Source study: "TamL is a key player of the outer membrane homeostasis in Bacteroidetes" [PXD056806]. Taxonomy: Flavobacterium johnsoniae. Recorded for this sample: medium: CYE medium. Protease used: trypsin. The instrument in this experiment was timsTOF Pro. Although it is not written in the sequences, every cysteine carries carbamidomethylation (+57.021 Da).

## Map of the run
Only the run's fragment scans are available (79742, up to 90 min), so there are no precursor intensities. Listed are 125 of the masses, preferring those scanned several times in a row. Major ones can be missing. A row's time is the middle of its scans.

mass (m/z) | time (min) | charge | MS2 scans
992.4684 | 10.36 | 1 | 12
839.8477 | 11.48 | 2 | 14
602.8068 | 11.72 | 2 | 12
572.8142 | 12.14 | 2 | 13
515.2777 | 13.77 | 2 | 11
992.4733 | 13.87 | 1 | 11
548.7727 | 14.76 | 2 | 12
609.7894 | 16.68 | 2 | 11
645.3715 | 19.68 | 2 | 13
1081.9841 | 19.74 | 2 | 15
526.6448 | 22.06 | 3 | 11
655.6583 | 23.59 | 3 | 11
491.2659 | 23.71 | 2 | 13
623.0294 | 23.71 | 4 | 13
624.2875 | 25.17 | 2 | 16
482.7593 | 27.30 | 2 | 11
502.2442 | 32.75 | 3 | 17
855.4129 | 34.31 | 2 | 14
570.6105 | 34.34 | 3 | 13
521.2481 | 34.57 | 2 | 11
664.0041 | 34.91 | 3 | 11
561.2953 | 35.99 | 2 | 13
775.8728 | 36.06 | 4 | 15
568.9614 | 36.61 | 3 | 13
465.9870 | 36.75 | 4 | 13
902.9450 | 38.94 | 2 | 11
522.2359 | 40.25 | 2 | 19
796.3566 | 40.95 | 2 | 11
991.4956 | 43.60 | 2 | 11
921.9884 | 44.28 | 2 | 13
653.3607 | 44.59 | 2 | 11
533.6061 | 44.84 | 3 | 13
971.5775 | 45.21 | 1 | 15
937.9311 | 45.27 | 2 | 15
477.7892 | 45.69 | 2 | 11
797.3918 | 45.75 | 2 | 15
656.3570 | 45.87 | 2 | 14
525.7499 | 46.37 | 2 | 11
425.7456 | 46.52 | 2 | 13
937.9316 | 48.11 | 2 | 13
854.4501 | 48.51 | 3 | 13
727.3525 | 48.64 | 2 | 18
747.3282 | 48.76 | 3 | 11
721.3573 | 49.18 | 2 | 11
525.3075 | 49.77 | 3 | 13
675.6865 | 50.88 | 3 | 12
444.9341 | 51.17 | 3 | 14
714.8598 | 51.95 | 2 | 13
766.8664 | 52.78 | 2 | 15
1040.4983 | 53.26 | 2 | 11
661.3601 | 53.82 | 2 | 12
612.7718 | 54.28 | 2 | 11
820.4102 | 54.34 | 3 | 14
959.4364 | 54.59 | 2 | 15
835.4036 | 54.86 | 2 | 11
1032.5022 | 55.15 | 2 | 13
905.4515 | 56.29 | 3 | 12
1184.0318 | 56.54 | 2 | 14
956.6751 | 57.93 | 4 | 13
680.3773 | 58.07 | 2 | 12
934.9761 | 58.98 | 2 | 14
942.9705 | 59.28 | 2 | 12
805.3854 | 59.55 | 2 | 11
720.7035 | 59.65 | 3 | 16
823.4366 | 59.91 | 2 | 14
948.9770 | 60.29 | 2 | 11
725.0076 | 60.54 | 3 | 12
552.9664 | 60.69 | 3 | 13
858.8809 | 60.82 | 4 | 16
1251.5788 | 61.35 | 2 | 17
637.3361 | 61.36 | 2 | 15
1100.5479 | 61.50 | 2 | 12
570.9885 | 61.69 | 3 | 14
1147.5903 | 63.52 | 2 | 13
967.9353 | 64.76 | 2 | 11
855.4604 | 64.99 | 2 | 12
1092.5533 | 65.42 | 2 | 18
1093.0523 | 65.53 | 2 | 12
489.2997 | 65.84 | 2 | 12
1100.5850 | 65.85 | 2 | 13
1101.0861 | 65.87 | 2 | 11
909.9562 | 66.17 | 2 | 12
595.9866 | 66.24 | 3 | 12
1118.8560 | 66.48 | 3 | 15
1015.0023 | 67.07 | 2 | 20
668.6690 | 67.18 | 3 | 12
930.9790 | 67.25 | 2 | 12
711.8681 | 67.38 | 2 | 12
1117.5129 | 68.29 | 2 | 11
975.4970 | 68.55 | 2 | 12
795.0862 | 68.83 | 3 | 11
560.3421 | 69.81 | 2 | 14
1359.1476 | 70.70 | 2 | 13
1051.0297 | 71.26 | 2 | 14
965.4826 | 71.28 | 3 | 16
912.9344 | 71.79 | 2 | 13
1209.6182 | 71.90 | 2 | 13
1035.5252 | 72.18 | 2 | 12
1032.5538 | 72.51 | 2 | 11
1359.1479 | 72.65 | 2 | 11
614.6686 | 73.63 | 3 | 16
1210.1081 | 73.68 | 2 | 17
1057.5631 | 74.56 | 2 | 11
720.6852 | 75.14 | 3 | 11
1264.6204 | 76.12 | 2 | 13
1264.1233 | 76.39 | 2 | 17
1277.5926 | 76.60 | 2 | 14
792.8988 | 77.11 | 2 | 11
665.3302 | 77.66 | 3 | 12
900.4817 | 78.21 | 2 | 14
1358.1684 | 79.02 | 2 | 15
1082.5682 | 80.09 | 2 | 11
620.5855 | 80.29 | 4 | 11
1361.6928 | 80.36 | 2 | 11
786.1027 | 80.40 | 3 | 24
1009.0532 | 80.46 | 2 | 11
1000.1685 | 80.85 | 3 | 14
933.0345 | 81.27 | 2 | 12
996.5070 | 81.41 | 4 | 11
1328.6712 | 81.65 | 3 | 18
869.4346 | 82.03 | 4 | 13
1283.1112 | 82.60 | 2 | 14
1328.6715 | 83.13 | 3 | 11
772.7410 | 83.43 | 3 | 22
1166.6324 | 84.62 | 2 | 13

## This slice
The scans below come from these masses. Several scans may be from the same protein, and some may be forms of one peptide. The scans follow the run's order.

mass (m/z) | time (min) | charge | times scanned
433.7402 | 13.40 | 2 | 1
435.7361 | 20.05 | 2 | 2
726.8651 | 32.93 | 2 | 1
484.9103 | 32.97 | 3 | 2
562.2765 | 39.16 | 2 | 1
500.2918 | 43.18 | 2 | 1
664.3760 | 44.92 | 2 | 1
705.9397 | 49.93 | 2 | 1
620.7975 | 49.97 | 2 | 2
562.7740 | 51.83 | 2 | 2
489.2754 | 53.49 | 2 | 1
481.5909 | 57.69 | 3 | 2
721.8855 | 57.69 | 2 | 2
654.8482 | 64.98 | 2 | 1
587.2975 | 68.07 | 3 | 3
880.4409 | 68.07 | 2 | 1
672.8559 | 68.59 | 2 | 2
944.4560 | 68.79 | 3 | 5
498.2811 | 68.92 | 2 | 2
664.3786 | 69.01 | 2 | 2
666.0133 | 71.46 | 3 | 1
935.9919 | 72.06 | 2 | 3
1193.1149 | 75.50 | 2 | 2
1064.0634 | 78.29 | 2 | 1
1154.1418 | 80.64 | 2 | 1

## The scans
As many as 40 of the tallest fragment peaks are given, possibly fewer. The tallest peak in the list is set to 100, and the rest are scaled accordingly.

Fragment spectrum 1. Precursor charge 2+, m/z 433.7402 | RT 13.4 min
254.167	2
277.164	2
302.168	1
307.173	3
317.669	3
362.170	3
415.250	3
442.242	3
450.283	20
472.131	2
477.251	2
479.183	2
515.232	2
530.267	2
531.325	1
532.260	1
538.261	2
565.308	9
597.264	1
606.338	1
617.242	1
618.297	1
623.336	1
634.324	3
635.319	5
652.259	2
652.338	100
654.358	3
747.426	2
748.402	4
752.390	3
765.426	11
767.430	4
Candidate: TLSDFKR 99%
From: Sporulation domain protein (Fjoh_1633, A5FJF0)
Ions assigned:
  450.283 y3
  565.308 y4
  652.338 y5
  765.426 y6
  302.168 b3
  634.324 y5-H2O
  635.319 y5-NH3
  317.669 y5-H2O²⁺
  747.426 y6-H2O
  748.402 y6-NH3

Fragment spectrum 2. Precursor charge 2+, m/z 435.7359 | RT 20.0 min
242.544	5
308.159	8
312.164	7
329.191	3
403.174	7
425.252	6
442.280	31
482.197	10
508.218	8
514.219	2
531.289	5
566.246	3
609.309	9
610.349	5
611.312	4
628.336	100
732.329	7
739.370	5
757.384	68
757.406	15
Candidate: LEGELGPR 99%
From: Glycine C-acetyltransferase (SAMN05444388_105165, A0A1M5NXX2)
Ions assigned:
  329.191 y3
  442.280 y4
  628.336 y6
  757.384 y7
  312.164 y3-NH3
  425.252 y4-NH3
  611.312 y6-NH3
  739.370 y7-H2O

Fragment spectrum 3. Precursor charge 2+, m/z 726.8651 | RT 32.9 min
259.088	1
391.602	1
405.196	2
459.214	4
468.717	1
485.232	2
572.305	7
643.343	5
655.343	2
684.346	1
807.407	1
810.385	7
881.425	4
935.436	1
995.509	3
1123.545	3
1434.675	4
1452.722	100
Candidate: SGGKELAYELEEK 99%
From: Iron-regulated ABC transporter ATPase subunit SufC (SAMN05444388_101761, A0A1B2TYS2)
Ions assigned:
  405.196 y3
  810.385 y6
  881.425 y7
  1123.545 y9
  459.214 b5
  572.305 b6
  643.343 b7
  935.436 b9
  1452.722 precursor

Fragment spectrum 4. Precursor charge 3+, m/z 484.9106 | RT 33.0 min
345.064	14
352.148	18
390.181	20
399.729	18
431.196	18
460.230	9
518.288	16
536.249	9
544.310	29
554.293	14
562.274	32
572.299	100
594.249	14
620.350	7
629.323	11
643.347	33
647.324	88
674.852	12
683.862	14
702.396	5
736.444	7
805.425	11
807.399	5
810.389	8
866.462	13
The same neutral mass as scan 3, in a different charge state and at about the same time. Shared peaks include that scan's b6, b7 and y6.
Candidate: SGGKELAYELEEK 90%
From: Iron-regulated ABC transporter ATPase subunit SufC (SAMN05444388_101761, A0A1B2TYS2)
Ions assigned:
  518.288 y4
  647.324 y5
  810.389 y6
  562.274 y9²⁺
  572.299 b6
  643.347 b7
  629.323 y5-H2O
  554.293 b6-H2O
  544.310 a6

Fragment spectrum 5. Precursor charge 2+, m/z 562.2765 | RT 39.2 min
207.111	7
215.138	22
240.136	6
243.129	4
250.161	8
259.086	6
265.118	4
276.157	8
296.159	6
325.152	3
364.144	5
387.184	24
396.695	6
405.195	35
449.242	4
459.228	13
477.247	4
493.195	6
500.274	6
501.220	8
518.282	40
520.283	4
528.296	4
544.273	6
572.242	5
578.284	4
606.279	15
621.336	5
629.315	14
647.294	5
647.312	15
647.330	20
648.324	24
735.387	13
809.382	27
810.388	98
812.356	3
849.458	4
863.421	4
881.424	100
Relative to scan 4, the neutral mass is about 329.17 Da lighter. Shared peaks include scan 4's y4, y5 and y6.
Candidate: ELAYELEEK 99%
From: Iron-regulated ABC transporter ATPase subunit SufC (SAMN05444388_101761, A0A1B2TYS2)
Ions assigned:
  276.157 y2
  405.195 y3
  518.282 y4
  647.330 y5
  810.388 y6
  881.424 y7
  606.279 b5
  387.184 y3-H2O
  500.274 y4-H2O
  629.315 y5-H2O
  396.695 y6-H2O²⁺
  863.421 y7-H2O
  296.159 b3-H2O
  459.228 b4-H2O
  215.138 a2
  578.284 a5
  501.220 internal ELEE

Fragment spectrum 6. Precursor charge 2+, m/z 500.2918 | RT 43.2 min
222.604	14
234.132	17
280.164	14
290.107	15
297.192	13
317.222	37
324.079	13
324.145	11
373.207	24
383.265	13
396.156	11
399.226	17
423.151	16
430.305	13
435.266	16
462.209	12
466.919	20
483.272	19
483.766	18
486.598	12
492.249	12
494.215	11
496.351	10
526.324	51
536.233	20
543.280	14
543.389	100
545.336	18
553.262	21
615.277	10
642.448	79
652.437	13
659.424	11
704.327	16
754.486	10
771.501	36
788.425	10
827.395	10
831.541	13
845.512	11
Candidate: NNEVLIAVK 90%
From: RND efflux system, outer membrane lipoprotein, NodT family (Fjoh_3226, A5FEY6)
Ions assigned:
  317.222 y3
  430.305 y4
  543.389 y5
  771.501 y7
  553.262 b5-NH3

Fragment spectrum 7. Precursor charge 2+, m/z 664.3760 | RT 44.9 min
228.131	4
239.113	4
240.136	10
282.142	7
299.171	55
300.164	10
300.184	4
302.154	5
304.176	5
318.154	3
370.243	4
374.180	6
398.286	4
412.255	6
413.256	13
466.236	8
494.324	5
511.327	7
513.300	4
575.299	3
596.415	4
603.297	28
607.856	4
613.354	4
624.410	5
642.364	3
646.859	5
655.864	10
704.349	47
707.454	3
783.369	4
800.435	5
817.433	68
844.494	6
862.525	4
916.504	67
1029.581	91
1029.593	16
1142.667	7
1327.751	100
Candidate: NAIIVITHYQR 99%
From: Iron-regulated ABC transporter ATPase subunit SufC (SAMN05444388_101761, A0A1B2TYS2)
Ions assigned:
  466.236 y3
  603.297 y4
  704.349 y5
  817.433 y6
  916.504 y7
  1029.581 y8
  1142.667 y9
  299.171 b3
  412.255 b4
  511.327 b5
  624.410 b6
  862.525 b8
  513.300 b9²⁺
  282.142 b3-NH3
  707.454 b7-H2O
  844.494 b8-H2O
  596.415 a6
  655.864 precursor-NH3²⁺
  1327.751 precursor
  239.113 internal TH

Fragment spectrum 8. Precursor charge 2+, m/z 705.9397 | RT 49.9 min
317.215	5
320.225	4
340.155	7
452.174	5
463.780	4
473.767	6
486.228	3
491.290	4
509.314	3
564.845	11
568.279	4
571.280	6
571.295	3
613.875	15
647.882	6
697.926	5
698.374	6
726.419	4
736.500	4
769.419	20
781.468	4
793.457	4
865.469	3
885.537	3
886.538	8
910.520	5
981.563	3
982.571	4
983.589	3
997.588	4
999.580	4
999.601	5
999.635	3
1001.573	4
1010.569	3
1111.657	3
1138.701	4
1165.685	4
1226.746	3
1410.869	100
Candidate: ALVKNNEVLIAVK 99%
From: RND efflux system, outer membrane lipoprotein, NodT family (Fjoh_3226, A5FEY6)
Ions assigned:
  317.215 y3
  885.537 y8
  999.580 y9
  1226.746 y11
  613.875 y11²⁺
  769.419 b7
  981.563 b9
  491.290 b9²⁺
  1165.685 b11
  982.571 y9-NH3
  509.314 b5-NH3
  1410.869 precursor
  486.228 internal KNNE

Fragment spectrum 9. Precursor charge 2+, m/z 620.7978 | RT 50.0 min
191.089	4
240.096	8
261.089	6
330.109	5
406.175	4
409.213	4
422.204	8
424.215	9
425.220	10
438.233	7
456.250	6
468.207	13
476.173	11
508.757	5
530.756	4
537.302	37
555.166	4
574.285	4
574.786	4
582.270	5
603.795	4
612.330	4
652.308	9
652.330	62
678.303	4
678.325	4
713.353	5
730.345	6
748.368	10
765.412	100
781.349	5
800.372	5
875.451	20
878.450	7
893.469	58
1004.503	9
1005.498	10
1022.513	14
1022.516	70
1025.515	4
Candidate: SMEQLDLNYK 99%
From: RND efflux system, outer membrane lipoprotein, NodT family (Fjoh_3226, A5FEY6)
Ions assigned:
  424.215 y3
  537.302 y4
  652.330 y5
  765.412 y6
  893.469 y7
  1022.516 y8
  476.173 b4
  875.451 y7-H2O
  438.233 y7-H2O²⁺
  1004.503 y8-H2O
  1005.498 y8-NH3
  330.109 b3-H2O
  261.089 internal ME

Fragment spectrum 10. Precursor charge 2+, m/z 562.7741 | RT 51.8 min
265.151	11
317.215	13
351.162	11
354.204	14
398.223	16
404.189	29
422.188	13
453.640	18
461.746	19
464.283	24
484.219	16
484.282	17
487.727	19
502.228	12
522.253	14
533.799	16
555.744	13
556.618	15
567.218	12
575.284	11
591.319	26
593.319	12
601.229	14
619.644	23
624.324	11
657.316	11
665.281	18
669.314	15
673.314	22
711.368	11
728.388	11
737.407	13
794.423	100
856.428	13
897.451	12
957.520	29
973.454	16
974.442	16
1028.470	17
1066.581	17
Candidate: DSQGLCFIGK 99%
From: tRNA-specific 2-thiouridylase MnmA (mnmA, A5FHA9)
Ions assigned:
  317.215 y3
  464.283 y4
  624.324 y5
  737.407 y6
  794.423 y7
  461.746 y8²⁺

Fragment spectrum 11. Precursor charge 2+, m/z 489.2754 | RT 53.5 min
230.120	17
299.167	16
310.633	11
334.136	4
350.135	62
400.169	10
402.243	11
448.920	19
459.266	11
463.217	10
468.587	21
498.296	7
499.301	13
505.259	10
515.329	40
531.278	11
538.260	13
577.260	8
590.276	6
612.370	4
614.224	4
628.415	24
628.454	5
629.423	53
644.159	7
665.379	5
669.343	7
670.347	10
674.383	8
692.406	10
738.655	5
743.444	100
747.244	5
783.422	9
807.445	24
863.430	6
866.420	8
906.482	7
Candidate: AYDILLNR 99%
From: Uncharacterized protein (Fjoh_3940, A5FCX4)
Ions assigned:
  402.243 y3
  515.329 y4
  628.415 y5
  743.444 y6
  350.135 b3
  463.217 b4
  498.296 y4-NH3

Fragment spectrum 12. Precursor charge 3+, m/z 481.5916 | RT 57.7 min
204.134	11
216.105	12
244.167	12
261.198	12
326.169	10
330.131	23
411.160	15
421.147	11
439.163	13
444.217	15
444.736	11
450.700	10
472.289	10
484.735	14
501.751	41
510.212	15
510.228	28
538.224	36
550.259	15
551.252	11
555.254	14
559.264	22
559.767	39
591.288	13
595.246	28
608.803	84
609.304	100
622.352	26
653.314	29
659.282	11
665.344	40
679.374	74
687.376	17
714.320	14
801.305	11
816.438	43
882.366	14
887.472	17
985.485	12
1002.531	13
Candidate: LLVDDAHGFGTLGK 99%
From: Glycine C-acetyltransferase (SAMN05444388_105165, A0A1M5NXX2)
Ions assigned:
  204.134 y2
  622.352 y6
  679.374 y7
  816.438 y8
  887.472 y9
  501.751 y10²⁺
  559.264 y11²⁺
  608.803 y12²⁺
  665.344 y13²⁺
  985.485 y10-NH3
  550.259 y11-H2O²⁺
  330.131 internal VDD
  609.304 y12²⁺ isotope

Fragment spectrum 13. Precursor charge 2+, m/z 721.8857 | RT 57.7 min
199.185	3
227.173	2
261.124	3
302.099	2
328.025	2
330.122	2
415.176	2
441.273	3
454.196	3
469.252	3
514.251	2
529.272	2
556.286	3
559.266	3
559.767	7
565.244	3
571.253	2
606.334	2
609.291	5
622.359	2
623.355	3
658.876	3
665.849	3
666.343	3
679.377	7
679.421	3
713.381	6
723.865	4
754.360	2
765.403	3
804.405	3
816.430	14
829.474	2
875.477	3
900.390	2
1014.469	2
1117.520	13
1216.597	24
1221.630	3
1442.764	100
Same neutral mass as scan 12, in a different charge state and at about the same time. The peaks in common include scan 12's y6, y7, y8 and y11²⁺.
Candidate: LLVDDAHGFGTLGK 90%
From: Glycine C-acetyltransferase (SAMN05444388_105165, A0A1M5NXX2)
Ions assigned:
  622.359 y6
  679.377 y7
  816.430 y8
  1117.520 y11
  559.266 y11²⁺
  1216.597 y12
  227.173 b2
  441.273 b4
  1221.630 b12-H2O
  713.381 precursor-NH3²⁺
  1442.764 precursor
  302.099 internal DDA

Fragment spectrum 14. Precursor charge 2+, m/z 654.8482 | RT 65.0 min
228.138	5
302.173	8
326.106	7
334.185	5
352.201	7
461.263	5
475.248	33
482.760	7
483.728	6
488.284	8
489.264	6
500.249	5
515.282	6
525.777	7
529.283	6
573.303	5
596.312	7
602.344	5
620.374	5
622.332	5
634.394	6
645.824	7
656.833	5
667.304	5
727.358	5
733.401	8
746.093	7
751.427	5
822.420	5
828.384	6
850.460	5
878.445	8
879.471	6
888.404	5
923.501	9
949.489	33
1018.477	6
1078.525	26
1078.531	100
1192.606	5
Candidate: HLTHLFEAEIV 99%
From: Octanoyltransferase (lipB, A5FIL6)
Ions assigned:
  352.201 b3
  489.264 b4
  602.344 b5
  878.445 b7
  949.489 b8
  475.248 b8²⁺
  1078.531 b9
  596.312 b10²⁺
  334.185 b3-H2O
  461.263 a4
  850.460 a7

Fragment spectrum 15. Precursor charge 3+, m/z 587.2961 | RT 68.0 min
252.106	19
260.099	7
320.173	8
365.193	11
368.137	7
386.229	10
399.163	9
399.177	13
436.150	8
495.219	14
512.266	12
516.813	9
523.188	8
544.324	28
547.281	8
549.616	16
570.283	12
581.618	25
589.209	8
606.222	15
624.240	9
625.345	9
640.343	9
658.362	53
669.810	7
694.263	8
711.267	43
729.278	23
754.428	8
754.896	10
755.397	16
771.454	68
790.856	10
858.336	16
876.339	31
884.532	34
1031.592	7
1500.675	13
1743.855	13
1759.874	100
Candidate: NHDSSTSFLLNHFLK 98%
From: Glucose-6-phosphate isomerase (pgi, A5FLZ7)
Ions assigned:
  544.324 y4
  658.362 y5
  771.454 y6
  386.229 y6²⁺
  884.532 y7
  1031.592 y8
  754.896 y13²⁺
  252.106 b2
  729.278 b7
  876.339 b8
  495.219 b9²⁺
  1500.675 b13
  754.428 y6-NH3
  436.150 b4-H2O
  523.188 b5-H2O
  624.240 b6-H2O
  711.267 b7-H2O
  858.336 b8-H2O
  581.618 precursor-NH3³⁺
  1759.874 precursor
  365.193 internal LNH
  399.177 internal NHF
  755.397 y13²⁺ isotope

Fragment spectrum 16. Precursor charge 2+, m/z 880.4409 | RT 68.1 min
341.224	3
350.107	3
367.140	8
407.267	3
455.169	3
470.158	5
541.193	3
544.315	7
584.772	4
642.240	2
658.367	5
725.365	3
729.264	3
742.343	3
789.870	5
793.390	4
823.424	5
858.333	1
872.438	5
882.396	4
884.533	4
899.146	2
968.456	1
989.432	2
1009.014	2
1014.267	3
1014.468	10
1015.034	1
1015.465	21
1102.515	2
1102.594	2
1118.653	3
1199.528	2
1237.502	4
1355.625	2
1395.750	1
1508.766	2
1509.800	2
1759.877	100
Same neutral mass as scan 15, at another charge and at about the same time. Shared peaks include scan 15's y4, y5 and y7.
Candidate: NHDSSTSFLLNHFLK 99%
From: Glucose-6-phosphate isomerase (pgi, A5FLZ7)
Ions assigned:
  407.267 y3
  544.315 y4
  658.367 y5
  884.533 y7
  1118.653 y9
  1508.766 y13
  823.424 y14²⁺
  367.140 b3
  541.193 b5
  642.240 b6
  989.432 b9
  1102.515 b10
  350.107 b3-NH3
  858.333 b8-H2O
  1199.528 b11-NH3
  742.343 b13-NH3²⁺
  1759.877 precursor

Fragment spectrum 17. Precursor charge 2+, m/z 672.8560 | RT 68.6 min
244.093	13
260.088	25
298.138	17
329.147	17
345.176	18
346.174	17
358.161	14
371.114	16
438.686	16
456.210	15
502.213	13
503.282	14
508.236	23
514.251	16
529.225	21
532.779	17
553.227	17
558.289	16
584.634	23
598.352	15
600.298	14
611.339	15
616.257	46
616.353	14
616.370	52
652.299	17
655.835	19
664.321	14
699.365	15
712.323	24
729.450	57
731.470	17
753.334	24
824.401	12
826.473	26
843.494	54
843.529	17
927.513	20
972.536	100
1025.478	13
Candidate: SGDLENLLLNEK 99%
From: Octanoyltransferase (lipB, A5FIL6)
Ions assigned:
  503.282 y4
  616.370 y5
  729.450 y6
  843.494 y7
  972.536 y8
  260.088 b3
  502.213 b5
  616.257 b6
  598.352 y5-H2O
  826.473 y7-NH3
  244.093 internal EN
  358.161 internal DLE

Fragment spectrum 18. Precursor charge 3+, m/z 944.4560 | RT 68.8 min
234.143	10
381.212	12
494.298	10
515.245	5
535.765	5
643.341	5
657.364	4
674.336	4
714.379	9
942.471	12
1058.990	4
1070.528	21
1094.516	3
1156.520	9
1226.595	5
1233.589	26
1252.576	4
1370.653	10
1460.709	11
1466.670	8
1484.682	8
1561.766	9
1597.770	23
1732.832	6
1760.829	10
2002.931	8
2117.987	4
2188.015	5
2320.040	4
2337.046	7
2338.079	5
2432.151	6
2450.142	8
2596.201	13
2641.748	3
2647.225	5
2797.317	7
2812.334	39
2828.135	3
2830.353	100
Candidate: unknown
A peptide near this m/z would explain some peaks: IADNTKPDGEDITNLYQNNGYLFSK/3 at m/z 944.12, with y2 234.143, y3 381.212, y4 494.298, b5 515.245, b6 643.341, y5 657.364, y6 714.379, y8 942.471, y9 1070.528, y10 1233.589, y12 1460.709, b14 1484.682, y13 1561.766, b15 1597.770, b16 1760.829, b18 2002.931, y19 2188.015, b22 2450.142

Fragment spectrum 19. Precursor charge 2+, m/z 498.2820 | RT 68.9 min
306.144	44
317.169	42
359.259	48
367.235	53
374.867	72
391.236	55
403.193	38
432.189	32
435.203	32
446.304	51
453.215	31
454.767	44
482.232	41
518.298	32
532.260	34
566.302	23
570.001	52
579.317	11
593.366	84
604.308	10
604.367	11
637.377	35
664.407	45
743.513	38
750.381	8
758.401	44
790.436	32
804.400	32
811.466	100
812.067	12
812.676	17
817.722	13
Candidate: SPFAFSIVK 99%
From: Uncharacterized protein (Fjoh_3940, A5FCX4)
Ions assigned:
  359.259 y3
  446.304 y4
  593.366 y5
  664.407 y6
  811.466 y7
  454.767 y8²⁺
  403.193 b4
  750.381 b7
  532.260 b5-H2O
  306.144 internal AFS
  453.215 internal FAFS

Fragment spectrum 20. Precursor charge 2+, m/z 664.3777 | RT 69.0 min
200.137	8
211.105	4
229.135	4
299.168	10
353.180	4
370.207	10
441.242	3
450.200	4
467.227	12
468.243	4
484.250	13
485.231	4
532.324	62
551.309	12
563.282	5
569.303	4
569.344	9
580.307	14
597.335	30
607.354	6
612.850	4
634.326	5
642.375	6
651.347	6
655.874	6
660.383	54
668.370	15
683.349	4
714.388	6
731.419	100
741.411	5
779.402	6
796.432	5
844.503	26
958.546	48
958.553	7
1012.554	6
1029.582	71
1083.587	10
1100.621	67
Candidate: NIAANLAQPIFR 99%
From: RND efflux system, outer membrane lipoprotein, NodT family (Fjoh_3226, A5FEY6)
Ions assigned:
  532.324 y4
  660.383 y5
  731.419 y6
  844.503 y7
  958.546 y8
  1029.582 y9
  1100.621 y10
  607.354 y11²⁺
  299.168 b3
  370.207 b4
  484.250 b5
  597.335 b6
  668.370 b7
  796.432 b8
  714.388 y6-NH3
  1012.554 y9-NH3
  1083.587 y10-NH3
  211.105 b2-NH3
  353.180 b4-NH3
  467.227 b5-NH3
  580.307 b6-NH3
  651.347 b7-NH3
  779.402 b8-NH3
  200.137 a2
  569.344 a6

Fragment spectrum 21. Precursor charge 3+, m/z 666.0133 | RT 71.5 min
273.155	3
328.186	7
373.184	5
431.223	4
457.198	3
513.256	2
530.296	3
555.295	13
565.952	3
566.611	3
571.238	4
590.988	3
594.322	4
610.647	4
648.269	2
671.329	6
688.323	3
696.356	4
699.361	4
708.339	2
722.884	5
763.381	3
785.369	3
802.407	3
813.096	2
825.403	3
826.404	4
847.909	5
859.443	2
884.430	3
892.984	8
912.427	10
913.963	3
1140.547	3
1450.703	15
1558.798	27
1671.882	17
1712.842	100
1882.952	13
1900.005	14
Candidate: LGIPFQTVDLSEEYKEK 90%
From: tRNA-specific 2-thiouridylase MnmA (mnmA, A5FHA9)
Ions assigned:
  696.356 y5
  825.403 y6
  912.427 y7
  513.256 y8²⁺
  1140.547 y9
  1712.842 y14
  1882.952 y16
  1450.703 y12-H2O
  847.909 y14-H2O²⁺
  328.186 internal VDL

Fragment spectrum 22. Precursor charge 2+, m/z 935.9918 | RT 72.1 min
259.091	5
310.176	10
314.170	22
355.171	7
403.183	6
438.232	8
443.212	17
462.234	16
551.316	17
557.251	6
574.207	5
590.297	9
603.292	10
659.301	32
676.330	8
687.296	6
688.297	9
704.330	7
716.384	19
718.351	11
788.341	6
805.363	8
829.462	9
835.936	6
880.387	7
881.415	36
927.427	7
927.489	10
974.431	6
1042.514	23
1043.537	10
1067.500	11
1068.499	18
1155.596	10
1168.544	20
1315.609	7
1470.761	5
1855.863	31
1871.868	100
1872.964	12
Candidate: not identified

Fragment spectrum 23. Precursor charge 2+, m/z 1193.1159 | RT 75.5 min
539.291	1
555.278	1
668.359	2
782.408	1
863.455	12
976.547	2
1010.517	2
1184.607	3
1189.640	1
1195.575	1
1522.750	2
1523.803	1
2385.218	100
Candidate: APESAVINIDGENVIPEVYEVK 90%
From: Glucose-6-phosphate isomerase (pgi, A5FLZ7)
Ions assigned:
  863.455 y7
  976.547 y8
  1189.640 y10
  555.278 b6
  668.359 b7
  782.408 b8
  1010.517 b10
  1522.750 b15
  1184.607 precursor-NH3²⁺
  2385.218 precursor

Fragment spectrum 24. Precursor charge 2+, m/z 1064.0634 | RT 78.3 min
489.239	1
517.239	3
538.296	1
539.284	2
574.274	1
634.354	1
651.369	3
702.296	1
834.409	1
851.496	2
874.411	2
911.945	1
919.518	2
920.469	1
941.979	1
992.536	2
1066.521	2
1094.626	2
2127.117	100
Candidate: SMANIGAFVAADKTVIDYLK 90%
From: Glycine C-acetyltransferase (SAMN05444388_105165, A0A1M5NXX2)
Ions assigned:
  538.296 y4
  651.369 y5
  851.496 y7
  1094.626 y9
  919.518 y17²⁺
  574.274 b6
  634.354 y5-NH3
  874.411 b9-NH3

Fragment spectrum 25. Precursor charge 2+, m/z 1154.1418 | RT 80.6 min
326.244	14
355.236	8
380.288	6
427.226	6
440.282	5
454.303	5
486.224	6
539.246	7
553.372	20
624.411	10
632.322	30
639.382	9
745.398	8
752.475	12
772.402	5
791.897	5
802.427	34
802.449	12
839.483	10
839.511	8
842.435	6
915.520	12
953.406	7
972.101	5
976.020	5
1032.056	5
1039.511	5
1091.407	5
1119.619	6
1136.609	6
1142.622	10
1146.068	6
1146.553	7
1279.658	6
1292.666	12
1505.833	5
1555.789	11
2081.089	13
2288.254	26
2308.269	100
Candidate: IIVQVAQSYYNLLGLDEQLK 90%
From: RND efflux system, outer membrane lipoprotein, NodT family (Fjoh_3226, A5FEY6)
Ions assigned:
  632.322 y5
  745.398 y6
  802.427 y7
  915.520 y8
  1142.622 y10
  1555.789 y13
  842.435 y14²⁺
  2081.089 y18
  326.244 b3
  454.303 b4
  553.372 b5
  624.411 b6
  752.475 b7
  839.511 b8
  1279.658 b11
  1505.833 b13
  1032.056 y18-H2O²⁺
  427.226 internal QVAQ

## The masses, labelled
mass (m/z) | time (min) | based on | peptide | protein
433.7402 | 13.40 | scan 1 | TLSDFKR | Sporulation domain protein (A5FJF0)
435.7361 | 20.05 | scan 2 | LEGELGPR | Glycine C-acetyltransferase (A0A1M5NXX2)
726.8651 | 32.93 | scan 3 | SGGKELAYELEEK | Iron-regulated ABC transporter ATPase subunit SufC (A0A1B2TYS2)
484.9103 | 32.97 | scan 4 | SGGKELAYELEEK | Iron-regulated ABC transporter ATPase subunit SufC (A0A1B2TYS2)
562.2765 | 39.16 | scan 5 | ELAYELEEK | Iron-regulated ABC transporter ATPase subunit SufC (A0A1B2TYS2)
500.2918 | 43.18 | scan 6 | NNEVLIAVK | RND efflux system, outer membrane lipoprotein, NodT family (A5FEY6)
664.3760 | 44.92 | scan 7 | NAIIVITHYQR | Iron-regulated ABC transporter ATPase subunit SufC (A0A1B2TYS2)
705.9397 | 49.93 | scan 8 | ALVKNNEVLIAVK | RND efflux system, outer membrane lipoprotein, NodT family (A5FEY6)
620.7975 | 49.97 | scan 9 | SMEQLDLNYK | RND efflux system, outer membrane lipoprotein, NodT family (A5FEY6)
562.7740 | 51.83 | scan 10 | DSQGLCFIGK | mnmA
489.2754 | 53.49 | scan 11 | AYDILLNR | Uncharacterized protein (A5FCX4)
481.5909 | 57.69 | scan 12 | LLVDDAHGFGTLGK | Glycine C-acetyltransferase (A0A1M5NXX2)
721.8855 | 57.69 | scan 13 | LLVDDAHGFGTLGK | Glycine C-acetyltransferase (A0A1M5NXX2)
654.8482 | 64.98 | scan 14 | HLTHLFEAEIV | lipB
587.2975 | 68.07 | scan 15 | NHDSSTSFLLNHFLK | pgi
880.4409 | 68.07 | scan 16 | NHDSSTSFLLNHFLK | pgi
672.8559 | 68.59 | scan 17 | SGDLENLLLNEK | lipB
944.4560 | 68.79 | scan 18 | no label | -
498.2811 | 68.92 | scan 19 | SPFAFSIVK | Uncharacterized protein (A5FCX4)
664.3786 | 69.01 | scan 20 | NIAANLAQPIFR | RND efflux system, outer membrane lipoprotein, NodT family (A5FEY6)
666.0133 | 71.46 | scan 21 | LGIPFQTVDLSEEYKEK | mnmA
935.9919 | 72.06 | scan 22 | no label | -
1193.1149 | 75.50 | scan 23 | APESAVINIDGENVIPEVYEVK | pgi
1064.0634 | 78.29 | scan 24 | SMANIGAFVAADKTVIDYLK | Glycine C-acetyltransferase (A0A1M5NXX2)
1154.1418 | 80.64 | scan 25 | IIVQVAQSYYNLLGLDEQLK | RND efflux system, outer membrane lipoprotein, NodT family (A5FEY6)

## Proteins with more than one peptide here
- Scans 2, 12, 13 and 24: 3 peptides of Glycine C-acetyltransferase (SAMN05444388_105165, A0A1M5NXX2). These scans cover residues 32-39, 214-227 and 252-271 of its 419 residues.
- Scans 3, 4, 5 and 7: 3 peptides of Iron-regulated ABC transporter ATPase subunit SufC (SAMN05444388_101761, A0A1B2TYS2). These scans cover residues 196-206 and 227-239 of its 248 residues.
- Scans 6, 8, 9, 20 and 25: 5 peptides of RND efflux system, outer membrane lipoprotein, NodT family (Fjoh_3226, A5FEY6). These scans cover residues 68-90, 174-193 and 343-354 of its 469 residues.
- Scans 10 and 21: 2 peptides of tRNA-specific 2-thiouridylase MnmA (mnmA, A5FHA9). These scans cover residues 63-79 and 195-204 of its 395 residues.
- Scans 11 and 19: 2 peptides of Uncharacterized protein (Fjoh_3940, A5FCX4). These scans cover residues 148-164 of its 178 residues.
- Scans 14 and 17: 2 peptides of Octanoyltransferase (lipB, A5FIL6). These scans cover residues 63-74 and 222-232 of its 232 residues.
- Scans 15, 16 and 23: 2 peptides of Glucose-6-phosphate isomerase (pgi, A5FLZ7). These scans cover residues 104-125 and 531-545 of its 547 residues.